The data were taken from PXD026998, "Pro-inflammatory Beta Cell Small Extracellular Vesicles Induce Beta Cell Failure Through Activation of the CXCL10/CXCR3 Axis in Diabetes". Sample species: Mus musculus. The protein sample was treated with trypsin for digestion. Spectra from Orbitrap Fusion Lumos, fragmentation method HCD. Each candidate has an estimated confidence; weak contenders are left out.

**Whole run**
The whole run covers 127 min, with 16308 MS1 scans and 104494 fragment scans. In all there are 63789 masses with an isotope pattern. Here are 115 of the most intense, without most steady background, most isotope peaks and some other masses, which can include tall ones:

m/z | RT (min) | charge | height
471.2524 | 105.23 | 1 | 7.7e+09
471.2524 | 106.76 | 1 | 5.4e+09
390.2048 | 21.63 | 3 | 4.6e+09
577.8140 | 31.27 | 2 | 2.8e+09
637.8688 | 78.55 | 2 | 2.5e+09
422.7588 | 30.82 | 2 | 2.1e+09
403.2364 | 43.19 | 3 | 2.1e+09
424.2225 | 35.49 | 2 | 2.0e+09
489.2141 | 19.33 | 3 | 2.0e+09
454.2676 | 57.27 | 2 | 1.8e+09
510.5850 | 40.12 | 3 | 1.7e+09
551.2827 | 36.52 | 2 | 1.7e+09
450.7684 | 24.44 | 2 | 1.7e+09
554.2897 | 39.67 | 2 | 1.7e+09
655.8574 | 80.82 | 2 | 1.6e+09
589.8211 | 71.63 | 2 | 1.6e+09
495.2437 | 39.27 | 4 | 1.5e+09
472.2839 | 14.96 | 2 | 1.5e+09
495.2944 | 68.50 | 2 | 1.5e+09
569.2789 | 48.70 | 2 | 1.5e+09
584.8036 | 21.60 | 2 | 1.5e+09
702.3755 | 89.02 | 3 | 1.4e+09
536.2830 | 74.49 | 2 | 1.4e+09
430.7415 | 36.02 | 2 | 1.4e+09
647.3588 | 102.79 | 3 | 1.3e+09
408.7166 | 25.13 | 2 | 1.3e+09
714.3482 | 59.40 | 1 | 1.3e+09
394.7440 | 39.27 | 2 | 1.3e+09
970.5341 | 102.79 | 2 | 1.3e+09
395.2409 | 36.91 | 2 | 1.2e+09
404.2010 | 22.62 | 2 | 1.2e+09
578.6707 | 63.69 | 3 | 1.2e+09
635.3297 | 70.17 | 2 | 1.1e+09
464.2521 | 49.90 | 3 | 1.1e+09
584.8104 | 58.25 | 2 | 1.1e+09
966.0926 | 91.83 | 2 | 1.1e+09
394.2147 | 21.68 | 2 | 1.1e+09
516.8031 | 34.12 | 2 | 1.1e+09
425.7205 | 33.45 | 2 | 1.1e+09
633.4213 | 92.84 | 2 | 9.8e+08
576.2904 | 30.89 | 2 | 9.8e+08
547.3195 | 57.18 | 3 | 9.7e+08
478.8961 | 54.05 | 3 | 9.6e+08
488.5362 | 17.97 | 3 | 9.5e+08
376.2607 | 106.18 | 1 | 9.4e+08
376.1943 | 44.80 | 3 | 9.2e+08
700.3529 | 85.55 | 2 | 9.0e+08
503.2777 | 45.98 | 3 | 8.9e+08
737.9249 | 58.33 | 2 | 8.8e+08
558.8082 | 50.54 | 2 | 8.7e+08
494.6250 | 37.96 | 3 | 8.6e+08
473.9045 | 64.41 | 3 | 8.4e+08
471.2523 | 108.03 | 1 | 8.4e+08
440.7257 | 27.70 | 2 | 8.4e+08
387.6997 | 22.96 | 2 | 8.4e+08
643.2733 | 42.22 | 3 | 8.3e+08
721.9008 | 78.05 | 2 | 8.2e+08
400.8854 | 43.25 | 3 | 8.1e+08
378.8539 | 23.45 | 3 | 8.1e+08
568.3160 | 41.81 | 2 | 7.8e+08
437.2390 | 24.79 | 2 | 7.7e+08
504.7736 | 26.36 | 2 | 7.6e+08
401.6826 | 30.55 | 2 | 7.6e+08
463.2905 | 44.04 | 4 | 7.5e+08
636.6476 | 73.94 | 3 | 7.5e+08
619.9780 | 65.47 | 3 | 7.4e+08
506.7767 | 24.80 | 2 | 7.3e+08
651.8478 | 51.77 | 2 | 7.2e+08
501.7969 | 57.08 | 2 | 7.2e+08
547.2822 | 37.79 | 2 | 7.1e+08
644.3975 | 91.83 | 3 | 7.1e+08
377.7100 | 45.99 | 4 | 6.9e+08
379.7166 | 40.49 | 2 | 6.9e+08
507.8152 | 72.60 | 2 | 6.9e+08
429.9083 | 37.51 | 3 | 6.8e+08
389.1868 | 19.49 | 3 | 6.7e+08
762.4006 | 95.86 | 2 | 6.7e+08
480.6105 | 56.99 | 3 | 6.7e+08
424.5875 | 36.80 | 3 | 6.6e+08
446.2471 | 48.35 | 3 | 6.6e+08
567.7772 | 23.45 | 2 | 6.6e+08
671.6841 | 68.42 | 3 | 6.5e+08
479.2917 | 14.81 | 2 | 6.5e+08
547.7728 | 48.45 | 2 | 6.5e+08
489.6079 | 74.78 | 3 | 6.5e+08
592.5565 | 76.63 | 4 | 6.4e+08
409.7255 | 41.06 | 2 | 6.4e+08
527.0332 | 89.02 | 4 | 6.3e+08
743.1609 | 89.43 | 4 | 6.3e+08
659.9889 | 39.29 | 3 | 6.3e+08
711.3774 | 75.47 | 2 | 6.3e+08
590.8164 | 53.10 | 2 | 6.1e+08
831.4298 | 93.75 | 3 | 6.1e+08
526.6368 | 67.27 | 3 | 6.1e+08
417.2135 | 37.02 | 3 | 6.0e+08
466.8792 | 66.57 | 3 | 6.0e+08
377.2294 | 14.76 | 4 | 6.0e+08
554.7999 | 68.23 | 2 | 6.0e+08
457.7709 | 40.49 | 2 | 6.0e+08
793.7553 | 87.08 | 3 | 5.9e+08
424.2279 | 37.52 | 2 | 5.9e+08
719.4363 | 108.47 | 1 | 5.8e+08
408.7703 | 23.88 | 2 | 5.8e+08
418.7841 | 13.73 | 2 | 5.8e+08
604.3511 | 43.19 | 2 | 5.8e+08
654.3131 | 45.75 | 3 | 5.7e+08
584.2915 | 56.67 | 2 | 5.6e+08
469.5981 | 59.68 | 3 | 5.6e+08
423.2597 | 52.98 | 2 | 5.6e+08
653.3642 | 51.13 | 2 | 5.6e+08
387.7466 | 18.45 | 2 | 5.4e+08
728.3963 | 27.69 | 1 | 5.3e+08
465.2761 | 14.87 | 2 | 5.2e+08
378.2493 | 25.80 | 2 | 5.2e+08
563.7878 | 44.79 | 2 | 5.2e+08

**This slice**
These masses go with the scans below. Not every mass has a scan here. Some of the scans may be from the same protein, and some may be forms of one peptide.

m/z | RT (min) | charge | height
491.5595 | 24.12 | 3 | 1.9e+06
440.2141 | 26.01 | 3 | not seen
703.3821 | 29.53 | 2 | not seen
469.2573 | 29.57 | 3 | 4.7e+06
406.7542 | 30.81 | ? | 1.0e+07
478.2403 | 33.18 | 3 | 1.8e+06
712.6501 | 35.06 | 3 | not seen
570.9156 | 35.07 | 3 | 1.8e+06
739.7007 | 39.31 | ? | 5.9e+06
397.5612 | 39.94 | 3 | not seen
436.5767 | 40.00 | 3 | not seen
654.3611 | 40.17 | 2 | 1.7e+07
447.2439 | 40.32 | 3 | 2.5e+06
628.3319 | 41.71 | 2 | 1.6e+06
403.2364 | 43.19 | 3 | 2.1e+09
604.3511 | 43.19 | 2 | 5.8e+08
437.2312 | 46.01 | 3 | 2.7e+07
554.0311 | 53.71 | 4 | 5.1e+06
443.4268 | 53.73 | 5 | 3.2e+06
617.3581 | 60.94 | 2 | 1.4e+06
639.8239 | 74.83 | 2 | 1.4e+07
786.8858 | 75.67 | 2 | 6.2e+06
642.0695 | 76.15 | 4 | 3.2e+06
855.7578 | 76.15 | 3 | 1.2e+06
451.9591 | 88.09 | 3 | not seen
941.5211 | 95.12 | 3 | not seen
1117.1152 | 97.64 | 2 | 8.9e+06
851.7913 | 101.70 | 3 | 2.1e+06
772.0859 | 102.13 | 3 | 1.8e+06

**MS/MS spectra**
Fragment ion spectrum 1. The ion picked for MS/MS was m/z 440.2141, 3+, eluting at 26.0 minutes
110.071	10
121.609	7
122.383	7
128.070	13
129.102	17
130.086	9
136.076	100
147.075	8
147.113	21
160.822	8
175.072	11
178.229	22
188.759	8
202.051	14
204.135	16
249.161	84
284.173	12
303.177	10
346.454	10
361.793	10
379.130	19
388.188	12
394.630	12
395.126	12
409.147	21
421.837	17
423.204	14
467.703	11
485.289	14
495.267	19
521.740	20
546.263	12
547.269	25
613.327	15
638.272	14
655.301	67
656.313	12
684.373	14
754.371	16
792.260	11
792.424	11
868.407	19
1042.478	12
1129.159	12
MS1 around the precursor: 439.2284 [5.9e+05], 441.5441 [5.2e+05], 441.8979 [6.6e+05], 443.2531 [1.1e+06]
ID: YISSNVC[+57.0215]GPHGK (confidence 0.99)
Matched peaks: 110.071 imm H | 129.102 y_1-18 | 130.086 y_1-17 | 136.076 imm Y | 147.075 int SS-28 | 147.113 y_1 | 175.072 int SS | 204.135 y_2 | 249.161 a_2 | 495.267 y_5 | 521.740 y_10^2 | 638.272 y_6-17 | 655.301 y_6 | 754.371 y_7 | 868.407 y_8 | 1042.478 y_10

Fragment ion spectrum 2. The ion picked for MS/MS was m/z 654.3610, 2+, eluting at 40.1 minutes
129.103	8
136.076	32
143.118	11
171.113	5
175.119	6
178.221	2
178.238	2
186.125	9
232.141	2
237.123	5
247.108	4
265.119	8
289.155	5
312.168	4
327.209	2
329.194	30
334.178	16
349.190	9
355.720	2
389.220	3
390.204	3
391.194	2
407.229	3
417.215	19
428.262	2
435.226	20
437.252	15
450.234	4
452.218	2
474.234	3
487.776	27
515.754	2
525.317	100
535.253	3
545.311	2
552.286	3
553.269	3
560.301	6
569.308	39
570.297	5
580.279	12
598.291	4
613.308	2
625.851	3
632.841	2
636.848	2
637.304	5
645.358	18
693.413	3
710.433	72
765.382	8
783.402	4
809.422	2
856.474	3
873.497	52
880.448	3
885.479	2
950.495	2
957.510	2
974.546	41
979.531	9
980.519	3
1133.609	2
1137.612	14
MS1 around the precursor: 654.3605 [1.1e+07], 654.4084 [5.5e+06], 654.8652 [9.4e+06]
ID: GLYTYGKPVPGR (confidence 0.99)
Matched peaks: 136.076 imm Y | 143.118 a_2 | 171.113 b_2 | 175.119 y_1 | 186.125 int GK | 232.141 y_2 | 237.123 int YT-28 | 247.108 int YT-18 | 265.119 int YT | 312.168 y_3-17 | 327.209 y_6^2 | 329.194 y_3 | 334.178 b_3 | 349.190 int YGK | 355.720 y_7^2 | 407.229 a_4 | 417.215 b_4-18 | 428.262 y_4 | 435.226 b_4 | 437.252 y_8^2 | 450.234 int TYGK | 487.776 y_9^2 | 525.317 y_5 | 560.301 y_10-18^2 | 569.308 y_10^2 | 570.297 a_5 | 580.279 b_5-18 | 598.291 b_5 | 625.851 y_11^2 | 637.304 b_6-18 | 645.358 precursor-18^2 | 693.413 y_7-17 | 710.433 y_7 | 783.402 b_7 | 856.474 y_8-17 | 873.497 y_8 | 957.510 y_9-17 | 974.546 y_9 | 979.531 b_9 | 1133.609 b_11 | 1137.612 y_10

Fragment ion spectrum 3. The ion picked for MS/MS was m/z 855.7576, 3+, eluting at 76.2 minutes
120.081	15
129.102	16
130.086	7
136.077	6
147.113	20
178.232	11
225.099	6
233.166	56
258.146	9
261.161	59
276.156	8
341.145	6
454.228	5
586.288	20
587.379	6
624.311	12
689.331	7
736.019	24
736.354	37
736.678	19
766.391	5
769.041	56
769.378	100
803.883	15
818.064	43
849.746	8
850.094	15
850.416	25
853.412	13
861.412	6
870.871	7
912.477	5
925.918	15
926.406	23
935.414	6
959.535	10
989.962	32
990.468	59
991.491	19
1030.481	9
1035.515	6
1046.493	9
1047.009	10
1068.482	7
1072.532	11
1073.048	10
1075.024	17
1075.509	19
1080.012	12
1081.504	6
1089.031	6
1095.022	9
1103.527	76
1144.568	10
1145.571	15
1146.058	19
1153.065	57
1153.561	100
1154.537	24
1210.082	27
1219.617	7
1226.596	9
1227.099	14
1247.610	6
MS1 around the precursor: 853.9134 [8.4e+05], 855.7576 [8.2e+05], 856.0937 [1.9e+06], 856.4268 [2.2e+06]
ID: IFVGGIKEDTEEYNLRDYFEK (confidence 0.99)
Matched peaks: 120.081 imm F | 129.102 y_1-18 | 130.086 y_1-17 | 136.077 imm Y | 147.113 y_1 | 233.166 a_2 | 258.146 y_2-18 | 261.161 b_2 | 276.156 y_2 | 586.288 y_4 | 624.311 y_9^2 | 736.019 y_18^3 | 736.354 y_18^3 isotope | 769.041 y_19^3 | 769.378 y_19^3 isotope | 803.883 y_12^2 | 818.064 y_20^3 | 849.746 precursor-18^3 | 850.094 precursor-17^3 | 925.918 y_14^2 | 959.535 b_9 | 989.962 y_15^2 | 990.468 y_15^2 isotope | 1046.493 y_16^2 | 1075.024 y_17^2 | 1095.022 y_18-17^2 | 1103.527 y_18^2 | 1144.568 y_19-17^2 | 1145.571 b_19^2 | 1153.065 y_19^2 | 1153.561 y_19^2 isotope | 1210.082 b_20^2 | 1226.596 y_20^2 | 1227.099 y_20^2 isotope | 1247.610 y_9

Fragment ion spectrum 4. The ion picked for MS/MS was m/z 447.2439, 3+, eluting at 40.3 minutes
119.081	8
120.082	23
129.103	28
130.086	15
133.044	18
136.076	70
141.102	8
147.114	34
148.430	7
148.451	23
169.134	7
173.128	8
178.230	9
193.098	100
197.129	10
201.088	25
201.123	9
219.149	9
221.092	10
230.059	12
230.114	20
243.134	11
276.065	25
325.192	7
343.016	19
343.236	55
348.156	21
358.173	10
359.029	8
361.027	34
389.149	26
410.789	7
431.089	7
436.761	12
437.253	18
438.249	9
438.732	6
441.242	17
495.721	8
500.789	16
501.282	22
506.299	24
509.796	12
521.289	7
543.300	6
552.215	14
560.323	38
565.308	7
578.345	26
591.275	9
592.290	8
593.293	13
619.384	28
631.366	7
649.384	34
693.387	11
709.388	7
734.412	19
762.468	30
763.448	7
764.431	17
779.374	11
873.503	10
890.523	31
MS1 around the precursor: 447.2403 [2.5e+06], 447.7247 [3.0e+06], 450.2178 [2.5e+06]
ID: GYTQQLAFRQK (confidence 0.99)
Matched peaks: 120.082 imm F | 129.103 y_1-18 | 130.086 y_1-17 | 136.076 imm Y | 147.114 y_1 | 193.098 a_2 | 221.092 b_2 | 230.114 int TQ | 325.192 y_5^2 | 358.173 int TQQ | 437.253 y_7-17^2 | 441.242 precursor-18^3 | 501.282 y_8-17^2 | 509.796 y_8^2 | 560.323 y_9^2 | 578.345 y_4 | 649.384 y_5 | 762.468 y_6 | 873.503 y_7-17 | 890.523 y_7
Likely interfering peptide: C[+57.0215]DLYPVK, charge 2, m/z 447.72; its peaks: 276.065 b_2 | 343.236 y_3 | 389.149 b_3 | 506.299 y_4 | 552.215 b_4 | 619.384 y_5 | 734.412 y_6

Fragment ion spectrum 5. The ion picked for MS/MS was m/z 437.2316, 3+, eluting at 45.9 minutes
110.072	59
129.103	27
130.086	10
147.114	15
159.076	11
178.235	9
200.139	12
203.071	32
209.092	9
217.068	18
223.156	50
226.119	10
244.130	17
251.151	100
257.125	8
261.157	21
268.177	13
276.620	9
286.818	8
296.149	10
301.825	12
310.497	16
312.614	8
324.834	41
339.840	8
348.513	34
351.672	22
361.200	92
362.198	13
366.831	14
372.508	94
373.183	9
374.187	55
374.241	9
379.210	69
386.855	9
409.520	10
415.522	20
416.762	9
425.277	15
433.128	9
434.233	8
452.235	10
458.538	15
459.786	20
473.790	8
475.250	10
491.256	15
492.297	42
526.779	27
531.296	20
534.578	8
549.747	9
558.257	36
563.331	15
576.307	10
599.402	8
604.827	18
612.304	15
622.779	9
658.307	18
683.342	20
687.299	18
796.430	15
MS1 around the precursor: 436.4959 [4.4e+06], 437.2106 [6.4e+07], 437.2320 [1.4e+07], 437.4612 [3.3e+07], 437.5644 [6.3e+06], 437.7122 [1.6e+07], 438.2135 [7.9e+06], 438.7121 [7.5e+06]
ID: TGVANALAHRYH (confidence 0.90)
Matched peaks: 110.072 imm H | 159.076 b_2 | 434.233 y_7^2 | 475.250 y_3 | 491.256 y_8^2 | 526.779 y_9^2 | 576.307 y_10^2 | 604.827 y_11^2 | 612.304 y_4 | 683.342 y_5 | 796.430 y_6

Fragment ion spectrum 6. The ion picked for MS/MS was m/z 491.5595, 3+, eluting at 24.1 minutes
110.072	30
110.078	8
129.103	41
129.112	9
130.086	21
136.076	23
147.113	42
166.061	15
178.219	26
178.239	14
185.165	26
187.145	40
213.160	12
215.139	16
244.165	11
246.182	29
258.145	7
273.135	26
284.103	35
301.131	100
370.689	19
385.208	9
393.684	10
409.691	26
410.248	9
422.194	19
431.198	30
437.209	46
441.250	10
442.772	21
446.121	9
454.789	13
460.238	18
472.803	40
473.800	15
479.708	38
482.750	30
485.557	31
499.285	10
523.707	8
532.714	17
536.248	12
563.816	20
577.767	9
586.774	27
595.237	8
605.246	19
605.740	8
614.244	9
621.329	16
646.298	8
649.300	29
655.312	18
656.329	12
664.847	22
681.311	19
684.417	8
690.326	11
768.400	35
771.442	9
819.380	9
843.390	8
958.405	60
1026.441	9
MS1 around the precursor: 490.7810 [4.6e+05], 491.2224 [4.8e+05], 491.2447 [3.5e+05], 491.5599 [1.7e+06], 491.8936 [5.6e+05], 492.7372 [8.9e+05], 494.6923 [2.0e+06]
ID: YHTIN[+0.9840]GHNC[+57.0215]EVK (confidence 0.99)
Matched peaks: 110.072 imm H | 129.103 y_1-18 | 130.086 y_1-17 | 136.076 imm Y | 147.113 y_1 | 187.145 int TI-28 | 215.139 int TI | 246.182 y_2 | 273.135 a_2 | 301.131 b_2 | 393.684 y_6^2 | 422.194 y_7^2 | 479.708 y_8^2 | 485.557 precursor-18^3 | 536.248 y_9^2 | 577.767 y_10-18^2 | 586.774 y_10^2 | 605.246 b_10-18^2 | 605.740 b_10-17^2 | 614.244 b_10^2 | 646.298 y_11-18^2 | 649.300 y_5 | 958.405 y_8

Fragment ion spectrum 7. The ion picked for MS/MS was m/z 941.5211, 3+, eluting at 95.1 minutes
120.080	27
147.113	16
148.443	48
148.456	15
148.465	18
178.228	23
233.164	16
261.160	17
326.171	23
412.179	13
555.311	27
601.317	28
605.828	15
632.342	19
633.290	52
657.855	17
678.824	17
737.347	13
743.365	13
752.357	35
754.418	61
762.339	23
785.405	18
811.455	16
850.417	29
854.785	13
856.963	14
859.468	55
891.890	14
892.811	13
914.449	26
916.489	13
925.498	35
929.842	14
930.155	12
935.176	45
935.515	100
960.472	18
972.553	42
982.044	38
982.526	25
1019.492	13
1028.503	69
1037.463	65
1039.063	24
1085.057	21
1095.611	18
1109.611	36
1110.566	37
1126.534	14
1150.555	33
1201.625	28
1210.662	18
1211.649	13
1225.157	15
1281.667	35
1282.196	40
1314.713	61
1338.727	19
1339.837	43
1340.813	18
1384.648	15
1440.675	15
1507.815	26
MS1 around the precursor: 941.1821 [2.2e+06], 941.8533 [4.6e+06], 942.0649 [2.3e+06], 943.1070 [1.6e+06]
ID: IFGGLDRLAEELPSLTHLNLSGNNLK picked at isotope +1 (confidence 0.90)
Matched peaks: 120.080 imm F | 147.113 y_1 | 233.164 a_2 | 261.160 b_2 | 555.311 y_10^2 | 601.317 b_11^2 | 605.828 y_11^2 | 632.342 y_6 | 657.855 b_12^2 | 754.418 y_14^2 | 856.963 b_16^2 | 859.468 y_8 | 916.489 b_17-18^2 | 925.498 b_17^2 | 935.176 precursor-18^3 | 935.515 precursor-17^3 | 972.553 y_9 | 982.044 b_18^2 | 1039.063 b_19^2 | 1095.611 b_20^2 | 1109.611 y_10 | 1201.625 b_11 | 1210.662 y_11 | 1281.667 b_24^2 | 1314.713 b_12 | 1507.815 y_14

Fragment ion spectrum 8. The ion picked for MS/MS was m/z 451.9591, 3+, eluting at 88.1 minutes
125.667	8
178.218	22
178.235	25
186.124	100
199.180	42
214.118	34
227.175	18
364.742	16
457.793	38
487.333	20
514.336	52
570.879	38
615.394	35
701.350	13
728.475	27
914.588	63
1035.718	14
ID: NVLISVLQAIRK (confidence 0.99)
Matched peaks: 186.124 a_2 | 199.180 int LI-28 | 214.118 b_2 | 227.175 int LI | 364.742 y_6^2 | 457.793 y_8^2 | 487.333 y_4 | 514.336 y_9^2 | 570.879 y_10^2 | 615.394 y_5 | 728.475 y_6 | 914.588 y_8

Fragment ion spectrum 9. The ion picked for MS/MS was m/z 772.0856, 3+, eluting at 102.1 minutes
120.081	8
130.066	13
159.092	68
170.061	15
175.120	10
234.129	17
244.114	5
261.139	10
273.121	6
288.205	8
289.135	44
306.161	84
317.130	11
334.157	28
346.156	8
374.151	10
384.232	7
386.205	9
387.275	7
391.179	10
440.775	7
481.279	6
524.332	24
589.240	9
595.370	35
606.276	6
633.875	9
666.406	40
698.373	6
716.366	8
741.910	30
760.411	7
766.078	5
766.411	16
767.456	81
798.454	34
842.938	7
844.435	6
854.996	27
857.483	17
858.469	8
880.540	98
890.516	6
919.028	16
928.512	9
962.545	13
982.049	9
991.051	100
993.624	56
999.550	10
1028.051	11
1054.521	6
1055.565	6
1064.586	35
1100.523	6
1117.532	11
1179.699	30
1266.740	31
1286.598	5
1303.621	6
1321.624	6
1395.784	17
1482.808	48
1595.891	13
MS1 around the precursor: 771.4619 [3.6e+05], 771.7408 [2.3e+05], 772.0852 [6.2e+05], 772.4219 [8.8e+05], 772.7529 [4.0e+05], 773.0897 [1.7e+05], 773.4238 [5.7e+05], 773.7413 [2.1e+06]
ID: WFGSGALLSESWILTAAHVLR (confidence 0.99)
Matched peaks: 120.081 imm F | 159.092 imm W | 175.120 y_1 | 273.121 int GSGA | 288.205 y_2 | 306.161 a_2 | 334.157 b_2 | 384.232 y_7^2 | 387.275 y_3 | 391.179 b_3 | 440.775 y_8^2 | 524.332 y_4 | 595.370 y_5 | 606.276 b_6 | 633.875 y_11^2 | 666.406 y_6 | 741.910 y_13^2 | 766.078 precursor-18^3 | 766.411 precursor-17^3 | 767.456 y_7 | 798.454 y_14^2 | 854.996 y_15^2 | 880.540 y_8 | 890.516 y_16^2 | 919.028 y_17^2 | 962.545 y_18^2 | 982.049 y_19-18^2 | 991.051 y_19^2 | 993.624 y_9 | 1064.586 y_20^2 | 1117.532 b_11-18 | 1179.699 y_10 | 1266.740 y_11 | 1303.621 b_12-18 | 1321.624 b_12 | 1395.784 y_12 | 1482.808 y_13 | 1595.891 y_14

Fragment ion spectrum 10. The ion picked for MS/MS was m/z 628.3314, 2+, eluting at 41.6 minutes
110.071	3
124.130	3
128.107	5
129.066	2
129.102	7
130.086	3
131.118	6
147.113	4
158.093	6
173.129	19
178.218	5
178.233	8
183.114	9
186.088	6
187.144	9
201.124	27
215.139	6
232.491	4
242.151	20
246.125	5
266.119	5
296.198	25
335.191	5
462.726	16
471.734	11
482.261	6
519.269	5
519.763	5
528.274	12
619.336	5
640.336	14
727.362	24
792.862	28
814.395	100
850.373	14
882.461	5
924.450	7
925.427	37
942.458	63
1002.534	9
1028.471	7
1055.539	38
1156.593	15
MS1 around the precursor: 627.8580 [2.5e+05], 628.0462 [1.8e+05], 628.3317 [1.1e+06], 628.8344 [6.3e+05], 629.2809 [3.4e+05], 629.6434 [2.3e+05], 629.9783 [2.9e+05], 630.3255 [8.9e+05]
ID: VTIQSSGTFSTK (confidence 0.99)
Matched peaks: 129.102 y_1-18 | 130.086 y_1-17 | 147.113 y_1 | 173.129 a_2 | 183.114 b_2-18 | 187.144 int TI-28 | 201.124 b_2 | 215.139 int TI | 242.151 int IQ | 296.198 b_3-18 | 335.191 y_3 | 462.726 y_9-18^2 | 471.734 y_9^2 | 482.261 y_4 | 519.269 y_10-18^2 | 519.763 y_10-17^2 | 528.274 y_10^2 | 619.336 precursor-18^2 | 640.336 y_6 | 727.362 y_7 | 814.395 y_8 | 924.450 y_9-18 | 925.427 y_9-17 | 942.458 y_9 | 1055.539 y_10 | 1156.593 y_11

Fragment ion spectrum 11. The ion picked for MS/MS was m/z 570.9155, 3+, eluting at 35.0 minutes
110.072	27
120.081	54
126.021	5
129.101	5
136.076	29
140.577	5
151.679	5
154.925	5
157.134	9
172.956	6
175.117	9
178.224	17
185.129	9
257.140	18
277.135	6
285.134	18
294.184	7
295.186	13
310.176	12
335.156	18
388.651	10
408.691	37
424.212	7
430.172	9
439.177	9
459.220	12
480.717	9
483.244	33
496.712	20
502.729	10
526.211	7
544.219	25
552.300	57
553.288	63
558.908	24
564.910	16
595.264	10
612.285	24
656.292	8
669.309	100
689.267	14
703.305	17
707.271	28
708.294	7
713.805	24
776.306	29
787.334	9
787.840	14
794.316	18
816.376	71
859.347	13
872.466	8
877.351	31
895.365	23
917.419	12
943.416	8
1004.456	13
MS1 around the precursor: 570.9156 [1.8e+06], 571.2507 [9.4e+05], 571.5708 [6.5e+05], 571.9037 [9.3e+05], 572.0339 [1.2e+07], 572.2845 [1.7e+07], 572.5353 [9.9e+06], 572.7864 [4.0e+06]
ID: HFDGSYSTFGEHRGN (confidence 0.99)
Matched peaks: 110.072 imm H | 120.081 imm F | 136.076 imm Y | 257.140 a_2 | 285.134 b_2 | 335.156 y_6^2 | 388.651 b_7-18^2 | 408.691 y_7^2 | 439.177 b_4-18 | 459.220 y_8^2 | 483.244 y_4 | 502.729 y_9^2 | 526.211 b_5-18 | 544.219 b_5 | 564.910 precursor-18^3 | 595.264 y_5-17 | 612.285 y_5 | 656.292 y_12^2 | 669.309 y_6 | 689.267 b_6-18 | 707.271 b_6 | 713.805 y_13^2 | 776.306 b_7-18 | 787.334 y_14^2 | 787.840 y_14^2 isotope | 794.316 b_7 | 816.376 y_7 | 877.351 b_8-18 | 895.365 b_8 | 917.419 y_8 | 1004.456 y_9

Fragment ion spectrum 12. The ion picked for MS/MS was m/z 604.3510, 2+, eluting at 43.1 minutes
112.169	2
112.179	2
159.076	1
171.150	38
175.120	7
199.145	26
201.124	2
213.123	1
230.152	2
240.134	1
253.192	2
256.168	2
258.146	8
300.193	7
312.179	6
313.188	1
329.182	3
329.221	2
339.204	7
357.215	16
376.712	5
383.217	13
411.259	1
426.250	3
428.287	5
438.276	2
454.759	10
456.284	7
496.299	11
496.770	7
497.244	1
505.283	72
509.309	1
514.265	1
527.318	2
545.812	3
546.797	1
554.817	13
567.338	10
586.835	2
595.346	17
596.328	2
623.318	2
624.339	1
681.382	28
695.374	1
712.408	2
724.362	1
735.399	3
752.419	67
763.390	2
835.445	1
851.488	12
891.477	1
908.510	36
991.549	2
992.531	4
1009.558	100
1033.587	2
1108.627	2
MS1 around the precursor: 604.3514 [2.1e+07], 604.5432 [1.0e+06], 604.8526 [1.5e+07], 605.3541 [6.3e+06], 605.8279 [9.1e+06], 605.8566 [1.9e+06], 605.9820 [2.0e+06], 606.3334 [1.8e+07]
ID: VVTGVANALAHR (confidence 0.99)
Matched peaks: 159.076 int TG | 171.150 a_2 | 175.120 y_1 | 199.145 b_2 | 201.124 int VT | 240.134 int VTG-18 | 256.168 int ALA | 258.146 int VTG | 300.193 b_3 | 312.179 y_2 | 329.182 int TGVA | 329.221 a_4 | 339.204 b_4-18 | 357.215 b_4 | 376.712 y_7^2 | 383.217 y_3 | 426.250 y_8^2 | 428.287 a_5 | 438.276 b_5-18 | 454.759 y_9^2 | 456.284 b_5 | 496.299 y_4 | 496.770 y_10-17^2 | 505.283 y_10^2 | 509.309 b_6-18 | 527.318 b_6 | 545.812 y_11-18^2 | 554.817 y_11^2 | 567.338 y_5 | 595.346 precursor-18^2 | 624.339 b_7-17 | 681.382 y_6 | 695.374 b_8-17 | 712.408 b_8 | 735.399 y_7-17 | 752.419 y_7 | 851.488 y_8 | 891.477 y_9-17 | 908.510 y_9 | 991.549 y_10-18 | 992.531 y_10-17 | 1009.558 y_10 | 1033.587 b_11 | 1108.627 y_11

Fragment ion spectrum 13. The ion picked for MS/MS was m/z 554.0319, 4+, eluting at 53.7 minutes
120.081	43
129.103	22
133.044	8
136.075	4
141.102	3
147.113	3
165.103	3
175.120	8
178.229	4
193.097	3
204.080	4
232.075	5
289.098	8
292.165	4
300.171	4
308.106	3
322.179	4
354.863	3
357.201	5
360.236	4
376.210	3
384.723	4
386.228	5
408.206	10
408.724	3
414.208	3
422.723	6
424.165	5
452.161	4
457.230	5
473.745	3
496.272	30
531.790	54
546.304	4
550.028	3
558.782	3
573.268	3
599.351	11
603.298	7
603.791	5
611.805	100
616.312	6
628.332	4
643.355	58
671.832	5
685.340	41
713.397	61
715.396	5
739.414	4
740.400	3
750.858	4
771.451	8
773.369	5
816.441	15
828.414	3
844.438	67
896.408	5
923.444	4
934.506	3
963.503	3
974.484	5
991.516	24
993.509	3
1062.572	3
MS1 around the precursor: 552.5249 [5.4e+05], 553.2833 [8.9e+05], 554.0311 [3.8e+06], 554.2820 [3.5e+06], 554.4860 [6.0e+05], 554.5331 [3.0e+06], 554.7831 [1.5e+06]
ID: IRITDNMFC[+57.0215]AGYKPGEGKR (confidence 0.99)
Matched peaks: 120.081 imm F | 133.044 imm C(cam) | 136.075 imm Y | 175.120 y_1 | 204.080 int C[+57.0215]A-28 | 232.075 int C[+57.0215]A | 289.098 int C[+57.0215]AG | 292.165 int YK | 308.106 int FC[+57.0215] | 322.179 y_6^2 | 354.863 y_10^3 | 357.201 b_6^2 | 360.236 y_3 | 386.228 y_7^2 | 408.206 y_11^3 | 414.208 b_7-17^2 | 422.723 b_7^2 | 452.161 int C[+57.0215]AGY | 457.230 y_12^3 | 496.272 y_9^2 | 531.790 y_10^2 | 546.304 y_5 | 599.351 b_5 | 603.298 y_11-17^2 | 611.805 y_11^2 | 643.355 y_6 | 685.340 y_12^2 | 713.397 b_6 | 750.858 y_13^2 | 771.451 y_7 | 816.441 a_7 | 844.438 b_7 | 934.506 y_8 | 974.484 b_8-17 | 991.516 b_8 | 1062.572 y_10

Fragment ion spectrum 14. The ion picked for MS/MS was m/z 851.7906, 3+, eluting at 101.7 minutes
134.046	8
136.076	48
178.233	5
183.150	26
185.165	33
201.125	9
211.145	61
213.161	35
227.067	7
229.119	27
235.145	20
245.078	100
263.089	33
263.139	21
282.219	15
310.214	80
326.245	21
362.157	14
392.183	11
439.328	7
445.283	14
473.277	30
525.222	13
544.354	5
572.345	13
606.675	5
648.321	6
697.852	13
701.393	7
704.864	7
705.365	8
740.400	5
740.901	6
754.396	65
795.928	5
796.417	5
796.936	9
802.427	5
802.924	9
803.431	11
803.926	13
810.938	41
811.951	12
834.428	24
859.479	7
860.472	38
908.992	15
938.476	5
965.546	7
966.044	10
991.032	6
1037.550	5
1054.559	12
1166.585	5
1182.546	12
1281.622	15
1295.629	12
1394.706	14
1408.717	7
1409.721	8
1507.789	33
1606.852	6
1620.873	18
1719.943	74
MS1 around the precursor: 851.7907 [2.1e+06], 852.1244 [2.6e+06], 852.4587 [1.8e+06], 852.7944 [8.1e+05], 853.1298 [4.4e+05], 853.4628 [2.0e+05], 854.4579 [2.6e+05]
ID: IVLLDESFHPLNELVPLVYVED (confidence 0.99)
Matched peaks: 134.046 y_1 | 136.076 imm Y | 183.150 int PL-28 | 185.165 a_2 | 201.125 int LD-28 | 211.145 int PL | 213.161 b_2 | 229.119 int LD | 235.145 int VY-28 | 245.078 y_2-18 | 263.089 y_2 | 263.139 int VY | 310.214 int LVP | 326.245 b_3 | 362.157 y_3 | 392.183 int YVE | 439.328 b_4 | 473.277 int PLVY | 525.222 y_4 | 572.345 int PLVYV | 701.393 int PLVYVE | 754.396 b_13^2 | 802.427 b_14-17^2 | 802.924 b_14-17^2 isotope | 803.431 b_14-17^2 2nd isotope | 803.926 b_14-17^2 3rd isotope | 810.938 b_14^2 | 834.428 y_7 | 860.472 b_15^2 | 908.992 b_16^2 | 965.546 b_17^2 | 966.044 b_17^2 isotope | 1054.559 b_9 | 1507.789 b_13 | 1620.873 b_14 | 1719.943 b_15

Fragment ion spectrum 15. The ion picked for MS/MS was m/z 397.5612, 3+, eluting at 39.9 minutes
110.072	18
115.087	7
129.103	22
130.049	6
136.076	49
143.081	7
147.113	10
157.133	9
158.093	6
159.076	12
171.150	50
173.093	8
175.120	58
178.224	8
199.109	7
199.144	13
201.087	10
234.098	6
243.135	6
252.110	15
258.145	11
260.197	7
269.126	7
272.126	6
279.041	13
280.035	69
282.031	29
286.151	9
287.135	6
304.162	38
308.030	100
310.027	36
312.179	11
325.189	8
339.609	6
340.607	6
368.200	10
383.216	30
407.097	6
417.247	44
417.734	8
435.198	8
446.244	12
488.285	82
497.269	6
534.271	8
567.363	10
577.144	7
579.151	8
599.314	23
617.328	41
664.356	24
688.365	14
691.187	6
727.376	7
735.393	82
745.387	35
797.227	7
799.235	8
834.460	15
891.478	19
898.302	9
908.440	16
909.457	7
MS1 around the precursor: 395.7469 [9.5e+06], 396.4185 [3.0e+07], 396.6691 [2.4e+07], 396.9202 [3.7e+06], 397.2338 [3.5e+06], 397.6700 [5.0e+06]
Compared with scan 12, this peptide measures about 17.03 Da lighter. Recurring here: that scan's b_2, y_1, y_2 and y_3. Shifted by that mass, divided by the ion's charge: scan 12's y_6 to 664.356, y_7 to 735.393, y_7^2 to 368.200, y_8 to 834.460, y_8^2 to 417.734.
ID: VVTGVAN[-17.0265]ALAHR (confidence 0.70)
Matched peaks: 110.072 imm H | 158.093 y_1-17 | 171.150 a_2 | 175.120 y_1 | 199.144 b_2 | 258.145 int VTG | 312.179 y_2 | 368.200 y_7^2 | 383.216 y_3 | 417.734 y_8^2 | 446.244 y_9^2 | 664.356 y_6 | 735.393 y_7 | 834.460 y_8 | 891.478 y_9

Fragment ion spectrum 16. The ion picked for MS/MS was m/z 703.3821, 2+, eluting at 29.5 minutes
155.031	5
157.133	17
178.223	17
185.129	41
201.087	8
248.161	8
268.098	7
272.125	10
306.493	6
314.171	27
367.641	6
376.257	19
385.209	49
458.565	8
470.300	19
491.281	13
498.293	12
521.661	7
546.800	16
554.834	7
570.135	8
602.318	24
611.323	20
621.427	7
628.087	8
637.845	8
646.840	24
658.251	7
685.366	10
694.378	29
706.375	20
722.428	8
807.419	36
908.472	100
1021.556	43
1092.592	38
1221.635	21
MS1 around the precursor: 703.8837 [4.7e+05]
ID: LAEALTTSQN[+0.9840]KTK (confidence 0.99)
Matched peaks: 157.133 a_2 | 185.129 b_2 | 201.087 int AE | 248.161 y_2 | 272.125 int AEA | 314.171 b_3 | 376.257 y_3 | 385.209 b_4 | 470.300 a_5 | 491.281 y_4 | 498.293 b_5 | 546.800 y_10^2 | 602.318 y_5-17 | 611.323 y_11^2 | 646.840 y_12^2 | 694.378 precursor-18^2 | 706.375 y_6 | 807.419 y_7 | 908.472 y_8 | 1021.556 y_9 | 1092.592 y_10 | 1221.635 y_11

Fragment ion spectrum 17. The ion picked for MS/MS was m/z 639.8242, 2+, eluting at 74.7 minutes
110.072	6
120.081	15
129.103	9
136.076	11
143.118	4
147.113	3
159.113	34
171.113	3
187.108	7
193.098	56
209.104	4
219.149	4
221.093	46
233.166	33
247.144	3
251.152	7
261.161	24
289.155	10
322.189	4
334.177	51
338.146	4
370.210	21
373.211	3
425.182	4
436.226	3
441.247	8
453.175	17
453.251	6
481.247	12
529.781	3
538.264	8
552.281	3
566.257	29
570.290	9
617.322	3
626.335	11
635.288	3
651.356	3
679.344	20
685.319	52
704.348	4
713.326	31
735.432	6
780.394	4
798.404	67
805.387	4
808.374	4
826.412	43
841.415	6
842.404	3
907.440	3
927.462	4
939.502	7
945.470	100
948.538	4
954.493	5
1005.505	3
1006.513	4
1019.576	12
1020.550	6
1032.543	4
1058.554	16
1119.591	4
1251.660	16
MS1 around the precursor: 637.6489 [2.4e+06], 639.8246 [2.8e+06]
ID: GYIFIDEAHIT (confidence 0.99)
Matched peaks: 110.072 imm H | 120.081 imm F | 136.076 imm Y | 193.098 a_2 | 209.104 int AH | 221.093 b_2 | 233.166 int IF-28 | 251.152 int HI | 261.161 int IF | 322.189 int AHI | 334.177 b_3 | 338.146 int EAH | 370.210 y_3 | 441.247 y_4 | 453.175 int DEAH | 453.251 a_4 | 481.247 b_4 | 529.781 y_9^2 | 552.281 y_5-18 | 570.290 y_5 | 685.319 y_6 | 780.394 y_7-18 | 798.404 y_7 | 927.462 y_8-18 | 945.470 y_8 | 1058.554 y_9

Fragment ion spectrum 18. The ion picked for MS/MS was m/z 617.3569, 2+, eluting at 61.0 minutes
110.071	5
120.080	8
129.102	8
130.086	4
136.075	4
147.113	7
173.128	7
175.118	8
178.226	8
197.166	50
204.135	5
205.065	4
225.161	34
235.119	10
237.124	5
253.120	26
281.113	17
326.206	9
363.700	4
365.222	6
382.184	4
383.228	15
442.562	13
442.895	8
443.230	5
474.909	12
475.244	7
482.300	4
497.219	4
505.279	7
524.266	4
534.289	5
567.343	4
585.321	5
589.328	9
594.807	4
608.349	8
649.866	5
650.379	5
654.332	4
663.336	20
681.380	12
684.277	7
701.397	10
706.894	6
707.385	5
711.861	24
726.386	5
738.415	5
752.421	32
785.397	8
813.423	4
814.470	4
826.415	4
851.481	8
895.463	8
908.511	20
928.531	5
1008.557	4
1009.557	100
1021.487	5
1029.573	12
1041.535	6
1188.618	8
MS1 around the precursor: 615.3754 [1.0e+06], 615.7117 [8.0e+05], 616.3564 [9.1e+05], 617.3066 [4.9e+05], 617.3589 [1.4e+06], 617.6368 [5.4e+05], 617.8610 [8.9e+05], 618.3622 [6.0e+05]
Relative to scan 12, the neutral mass is about 26.01 Da heavier. Shared peaks include scan 12's y_1, y_5, y_6, y_7, y_8, y_9, y_10 and y_10^2. Moved by the same mass: that scan's b_2 to 225.161, b_3 to 326.206, b_4 to 383.228, b_5 to 482.300, b_8 to 738.415.
ID: [+26.0157]-VVTGVANALAHR (confidence 0.80)
Matched peaks: 110.071 imm H | 175.118 y_1 | 197.166 a_2 | 225.161 b_2 | 326.206 b_3 | 365.222 b_4-18 | 383.228 b_4 | 482.300 b_5 | 505.279 y_10^2 | 567.343 y_5 | 608.349 precursor-18^2 | 681.380 y_6 | 738.415 b_8 | 752.421 y_7 | 851.481 y_8 | 908.511 y_9 | 1009.557 y_10

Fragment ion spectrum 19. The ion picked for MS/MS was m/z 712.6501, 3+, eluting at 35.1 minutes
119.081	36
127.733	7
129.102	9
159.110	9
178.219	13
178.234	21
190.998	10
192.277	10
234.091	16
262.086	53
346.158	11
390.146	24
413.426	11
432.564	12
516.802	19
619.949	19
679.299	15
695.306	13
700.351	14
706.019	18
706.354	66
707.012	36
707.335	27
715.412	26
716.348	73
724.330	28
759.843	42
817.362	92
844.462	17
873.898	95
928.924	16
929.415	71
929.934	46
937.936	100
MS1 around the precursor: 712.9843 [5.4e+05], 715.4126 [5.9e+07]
ID: TC[+57.0215]QLDANEC[+57.0215]EAKPC[+57.0215]VNAR (confidence 0.90)
Matched peaks: 234.091 a_2 | 262.086 b_2 | 390.146 b_3 | 716.348 y_6 | 724.330 y_12^2 | 759.843 y_13^2 | 817.362 y_14^2 | 844.462 y_7 | 873.898 y_15^2 | 928.924 y_16-18^2 | 929.415 y_16-17^2 | 937.936 y_16^2

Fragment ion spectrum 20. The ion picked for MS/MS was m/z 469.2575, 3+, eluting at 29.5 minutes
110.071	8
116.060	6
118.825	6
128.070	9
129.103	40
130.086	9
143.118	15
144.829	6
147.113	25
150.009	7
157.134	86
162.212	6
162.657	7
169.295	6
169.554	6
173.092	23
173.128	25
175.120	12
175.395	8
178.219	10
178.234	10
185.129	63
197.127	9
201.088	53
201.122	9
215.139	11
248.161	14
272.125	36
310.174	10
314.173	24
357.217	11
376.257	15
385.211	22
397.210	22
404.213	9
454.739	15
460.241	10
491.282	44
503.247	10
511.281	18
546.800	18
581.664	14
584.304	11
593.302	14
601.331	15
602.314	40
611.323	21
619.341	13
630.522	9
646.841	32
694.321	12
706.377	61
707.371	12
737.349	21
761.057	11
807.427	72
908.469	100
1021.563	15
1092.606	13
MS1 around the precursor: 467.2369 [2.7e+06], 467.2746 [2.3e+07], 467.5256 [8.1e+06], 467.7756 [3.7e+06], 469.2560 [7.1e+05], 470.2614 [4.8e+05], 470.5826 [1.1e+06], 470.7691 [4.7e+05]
Same neutral mass as scan 16, at another charge and at about the same time. Recurring here: scan 16's y_6, y_7, y_8, y_9, y_10, y_10^2, y_11^2 and y_12^2.
ID: LAEALTTSQN[+0.9840]KTK (confidence 0.98)
Matched peaks: 129.103 y_1-18 | 130.086 y_1-17 | 147.113 y_1 | 157.134 a_2 | 173.092 int AE-28 | 185.129 b_2 | 201.088 int AE | 215.139 int LT | 248.161 y_2 | 272.125 int AEA | 310.174 y_5^2 | 314.173 b_3 | 357.217 a_4 | 376.257 y_3 | 385.211 b_4 | 404.213 y_7^2 | 454.739 y_8^2 | 491.282 y_4 | 511.281 y_9^2 | 546.800 y_10^2 | 601.331 y_5-18 | 602.314 y_5-17 | 611.323 y_11^2 | 619.341 y_5 | 646.841 y_12^2 | 706.377 y_6 | 807.427 y_7 | 908.469 y_8 | 1021.563 y_9 | 1092.606 y_10

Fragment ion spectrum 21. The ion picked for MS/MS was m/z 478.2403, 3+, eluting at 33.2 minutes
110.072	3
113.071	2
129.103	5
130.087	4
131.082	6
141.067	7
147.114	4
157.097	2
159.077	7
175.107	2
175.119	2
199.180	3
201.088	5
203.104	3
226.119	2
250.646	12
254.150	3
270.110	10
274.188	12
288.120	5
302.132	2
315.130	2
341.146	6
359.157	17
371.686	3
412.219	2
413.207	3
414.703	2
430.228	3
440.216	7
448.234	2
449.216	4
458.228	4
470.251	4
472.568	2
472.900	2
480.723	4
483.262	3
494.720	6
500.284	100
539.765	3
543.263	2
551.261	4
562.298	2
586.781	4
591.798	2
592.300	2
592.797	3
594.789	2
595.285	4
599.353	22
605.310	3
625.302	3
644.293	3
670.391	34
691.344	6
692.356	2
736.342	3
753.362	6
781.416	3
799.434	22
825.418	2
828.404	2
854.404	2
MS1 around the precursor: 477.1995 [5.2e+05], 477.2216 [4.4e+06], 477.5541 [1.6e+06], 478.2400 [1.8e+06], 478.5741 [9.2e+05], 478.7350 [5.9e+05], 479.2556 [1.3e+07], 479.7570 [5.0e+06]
ID: RYEIEHC[+57.0215]LANK (confidence 0.90)
Matched peaks: 110.072 imm H | 129.103 y_1-18 | 130.087 y_1-17 | 131.082 y_2^2 | 147.114 y_1 | 371.686 y_6^2 | 414.703 b_6^2 | 449.216 b_3 | 472.568 precursor-17^3 | 472.900 precursor-17^3 isotope | 494.720 b_7^2 | 551.261 b_8^2 | 562.298 b_4 | 586.781 b_9^2 | 605.310 y_5 | 691.344 b_5 | 828.404 b_6

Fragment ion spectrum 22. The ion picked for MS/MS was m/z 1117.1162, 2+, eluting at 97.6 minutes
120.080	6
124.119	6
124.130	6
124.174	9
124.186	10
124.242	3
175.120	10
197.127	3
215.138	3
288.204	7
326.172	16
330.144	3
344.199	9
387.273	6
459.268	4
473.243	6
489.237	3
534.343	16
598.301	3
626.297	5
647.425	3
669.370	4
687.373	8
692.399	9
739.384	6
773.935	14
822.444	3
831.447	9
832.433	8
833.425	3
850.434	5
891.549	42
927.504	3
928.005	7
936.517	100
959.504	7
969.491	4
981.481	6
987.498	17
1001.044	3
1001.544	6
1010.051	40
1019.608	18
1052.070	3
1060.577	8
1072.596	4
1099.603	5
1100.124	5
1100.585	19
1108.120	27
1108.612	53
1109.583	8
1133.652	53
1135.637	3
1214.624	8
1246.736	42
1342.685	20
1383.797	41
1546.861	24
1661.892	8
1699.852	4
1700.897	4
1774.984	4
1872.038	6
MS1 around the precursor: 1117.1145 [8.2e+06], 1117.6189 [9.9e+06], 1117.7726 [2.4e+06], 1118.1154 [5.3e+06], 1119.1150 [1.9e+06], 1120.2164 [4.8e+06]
ID: LTFPLDYHLNQPFIFVLR (confidence 0.75); alternatively LTFPLDYHLNQPFLFVLR (confidence 0.20)
The I/L forms fit the peaks equally well.
Matched peaks (top candidate): 120.080 imm F | 175.120 y_1 | 197.127 b_2-18 | 215.138 b_2 | 288.204 y_2 | 326.172 int PLD | 344.199 b_3-18 | 387.273 y_3 | 473.243 int FPLD | 489.237 int PLDY | 534.343 y_4 | 626.297 int PLDYH | 647.425 y_5 | 669.370 b_6-18 | 687.373 b_6 | 692.399 y_11^2 | 739.384 int PLDYHL | 773.935 y_12^2 | 822.444 y_13-18^2 | 831.447 y_13^2 | 832.433 b_7-18 | 850.434 b_7 | 891.549 y_7 | 927.504 y_15-18^2 | 928.005 y_15-17^2 | 936.517 y_15^2 | 959.504 a_8 | 969.491 b_8-18 | 987.498 b_8 | 1001.044 y_16-18^2 | 1001.544 y_16-17^2 | 1010.051 y_16^2 | 1019.608 y_8 | 1052.070 y_17-17^2 | 1060.577 y_17^2 | 1100.585 b_9 | 1108.120 precursor-18^2 | 1108.612 precursor-17^2 | 1133.652 y_9 | 1214.624 b_10 | 1246.736 y_10 | 1342.685 b_11 | 1383.797 y_11 | 1546.861 y_12 | 1661.892 y_13 | 1774.984 y_14 | 1872.038 y_15

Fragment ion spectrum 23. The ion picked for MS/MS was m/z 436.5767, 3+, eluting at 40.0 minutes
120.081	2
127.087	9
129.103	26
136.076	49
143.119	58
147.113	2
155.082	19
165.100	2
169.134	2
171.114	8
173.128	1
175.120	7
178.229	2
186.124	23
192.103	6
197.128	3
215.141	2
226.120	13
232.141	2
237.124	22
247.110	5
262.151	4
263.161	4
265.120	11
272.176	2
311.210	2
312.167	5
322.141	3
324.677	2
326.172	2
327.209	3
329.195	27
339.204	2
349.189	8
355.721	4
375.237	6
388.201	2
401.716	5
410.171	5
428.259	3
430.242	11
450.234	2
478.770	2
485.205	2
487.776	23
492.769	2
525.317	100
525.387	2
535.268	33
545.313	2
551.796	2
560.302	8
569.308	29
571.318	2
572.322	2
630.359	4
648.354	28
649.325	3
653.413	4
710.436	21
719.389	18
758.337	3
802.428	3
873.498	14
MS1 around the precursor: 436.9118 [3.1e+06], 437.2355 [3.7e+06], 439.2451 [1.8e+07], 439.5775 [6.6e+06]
The same neutral mass as scan 2, in a different charge state and at about the same time. The peaks in common include scan 2's y_4, y_5, y_6^2, y_7, y_7^2, y_8, y_9^2 and y_10^2.
ID: GLYTYGKPVPGR (confidence 0.99)
Matched peaks: 127.087 int PG-28 | 136.076 imm Y | 143.119 a_2 | 155.082 int PG | 165.100 y_3^2 | 169.134 int PV-28 | 171.114 b_2 | 175.120 y_1 | 186.124 int GK | 197.128 int PV | 232.141 y_2 | 237.124 int YT-28 | 247.110 int YT-18 | 263.161 y_5^2 | 265.120 int YT | 312.167 y_3-17 | 322.141 int TYG | 327.209 y_6^2 | 329.195 y_3 | 349.189 int YGK | 355.721 y_7^2 | 428.259 y_4 | 450.234 int TYGK | 478.770 y_9-18^2 | 485.205 int YTYG | 487.776 y_9^2 | 525.317 y_5 | 560.302 y_10-18^2 | 569.308 y_10^2 | 653.413 y_6 | 710.436 y_7 | 873.498 y_8

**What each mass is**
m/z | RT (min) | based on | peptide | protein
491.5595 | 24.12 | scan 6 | YHTIN[+0.9840]GHNC[+57.0215]EVK | Hnrnpa3
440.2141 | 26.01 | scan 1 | YISSNVC[+57.0215]GPHGK | Jag1
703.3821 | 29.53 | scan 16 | LAEALTTSQN[+0.9840]KTK | -
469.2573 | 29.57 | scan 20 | LAEALTTSQN[+0.9840]KTK | -
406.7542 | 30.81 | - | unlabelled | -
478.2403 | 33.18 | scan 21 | RYEIEHC[+57.0215]LANK | -
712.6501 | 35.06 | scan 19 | TC[+57.0215]QLDANEC[+57.0215]EAKPC[+57.0215]VNAR | Jag1
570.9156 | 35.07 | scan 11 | HFDGSYSTFGEHRGN | -
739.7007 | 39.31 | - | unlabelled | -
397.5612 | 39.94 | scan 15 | VVTGVAN[-17.0265]ALAHR (uncertain) | -
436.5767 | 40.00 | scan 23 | GLYTYGKPVPGR | -
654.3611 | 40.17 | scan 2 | GLYTYGKPVPGR | -
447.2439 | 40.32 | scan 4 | GYTQQLAFRQK | -
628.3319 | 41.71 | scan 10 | VTIQSSGTFSTK | -
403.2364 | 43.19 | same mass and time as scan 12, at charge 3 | VVTGVANALAHR | -
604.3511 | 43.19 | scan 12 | VVTGVANALAHR | -
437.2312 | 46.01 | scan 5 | TGVANALAHRYH | -
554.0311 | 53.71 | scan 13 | IRITDNMFC[+57.0215]AGYKPGEGKR | -
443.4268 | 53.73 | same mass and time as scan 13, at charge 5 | IRITDNMFC[+57.0215]AGYKPGEGKR | -
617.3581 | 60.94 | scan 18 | [+26.0157]-VVTGVANALAHR (uncertain) | -
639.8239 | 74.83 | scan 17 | GYIFIDEAHIT | -
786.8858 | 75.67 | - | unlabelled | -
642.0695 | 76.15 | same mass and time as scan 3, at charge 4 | IFVGGIKEDTEEYNLRDYFEK | Hnrnpa3
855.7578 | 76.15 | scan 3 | IFVGGIKEDTEEYNLRDYFEK | Hnrnpa3
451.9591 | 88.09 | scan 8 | NVLISVLQAIRK | Cyfip2
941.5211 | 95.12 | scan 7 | IFGGLDRLAEELPSLTHLNLSGNNLK picked at isotope +1 | Anp32b
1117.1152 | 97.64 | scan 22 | LTFPLDYHLNQPFIFVLR (I or L uncertain) | -
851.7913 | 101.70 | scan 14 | IVLLDESFHPLNELVPLVYVED | -
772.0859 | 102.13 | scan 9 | WFGSGALLSESWILTAAHVLR | -

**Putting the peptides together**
- Scans 1 and 19: 2 peptides of Protein jagged-1 (Jag1, Q9QXX0). These scans cover residues 408-425 and 593-604 of its 1218 residues.
- Scans 3 and 6: 2 peptides of Heterogeneous nuclear ribonucleoprotein A3 (Hnrnpa3, Q8BG05). These scans cover residues 128-148 and 188-199 of its 379 residues.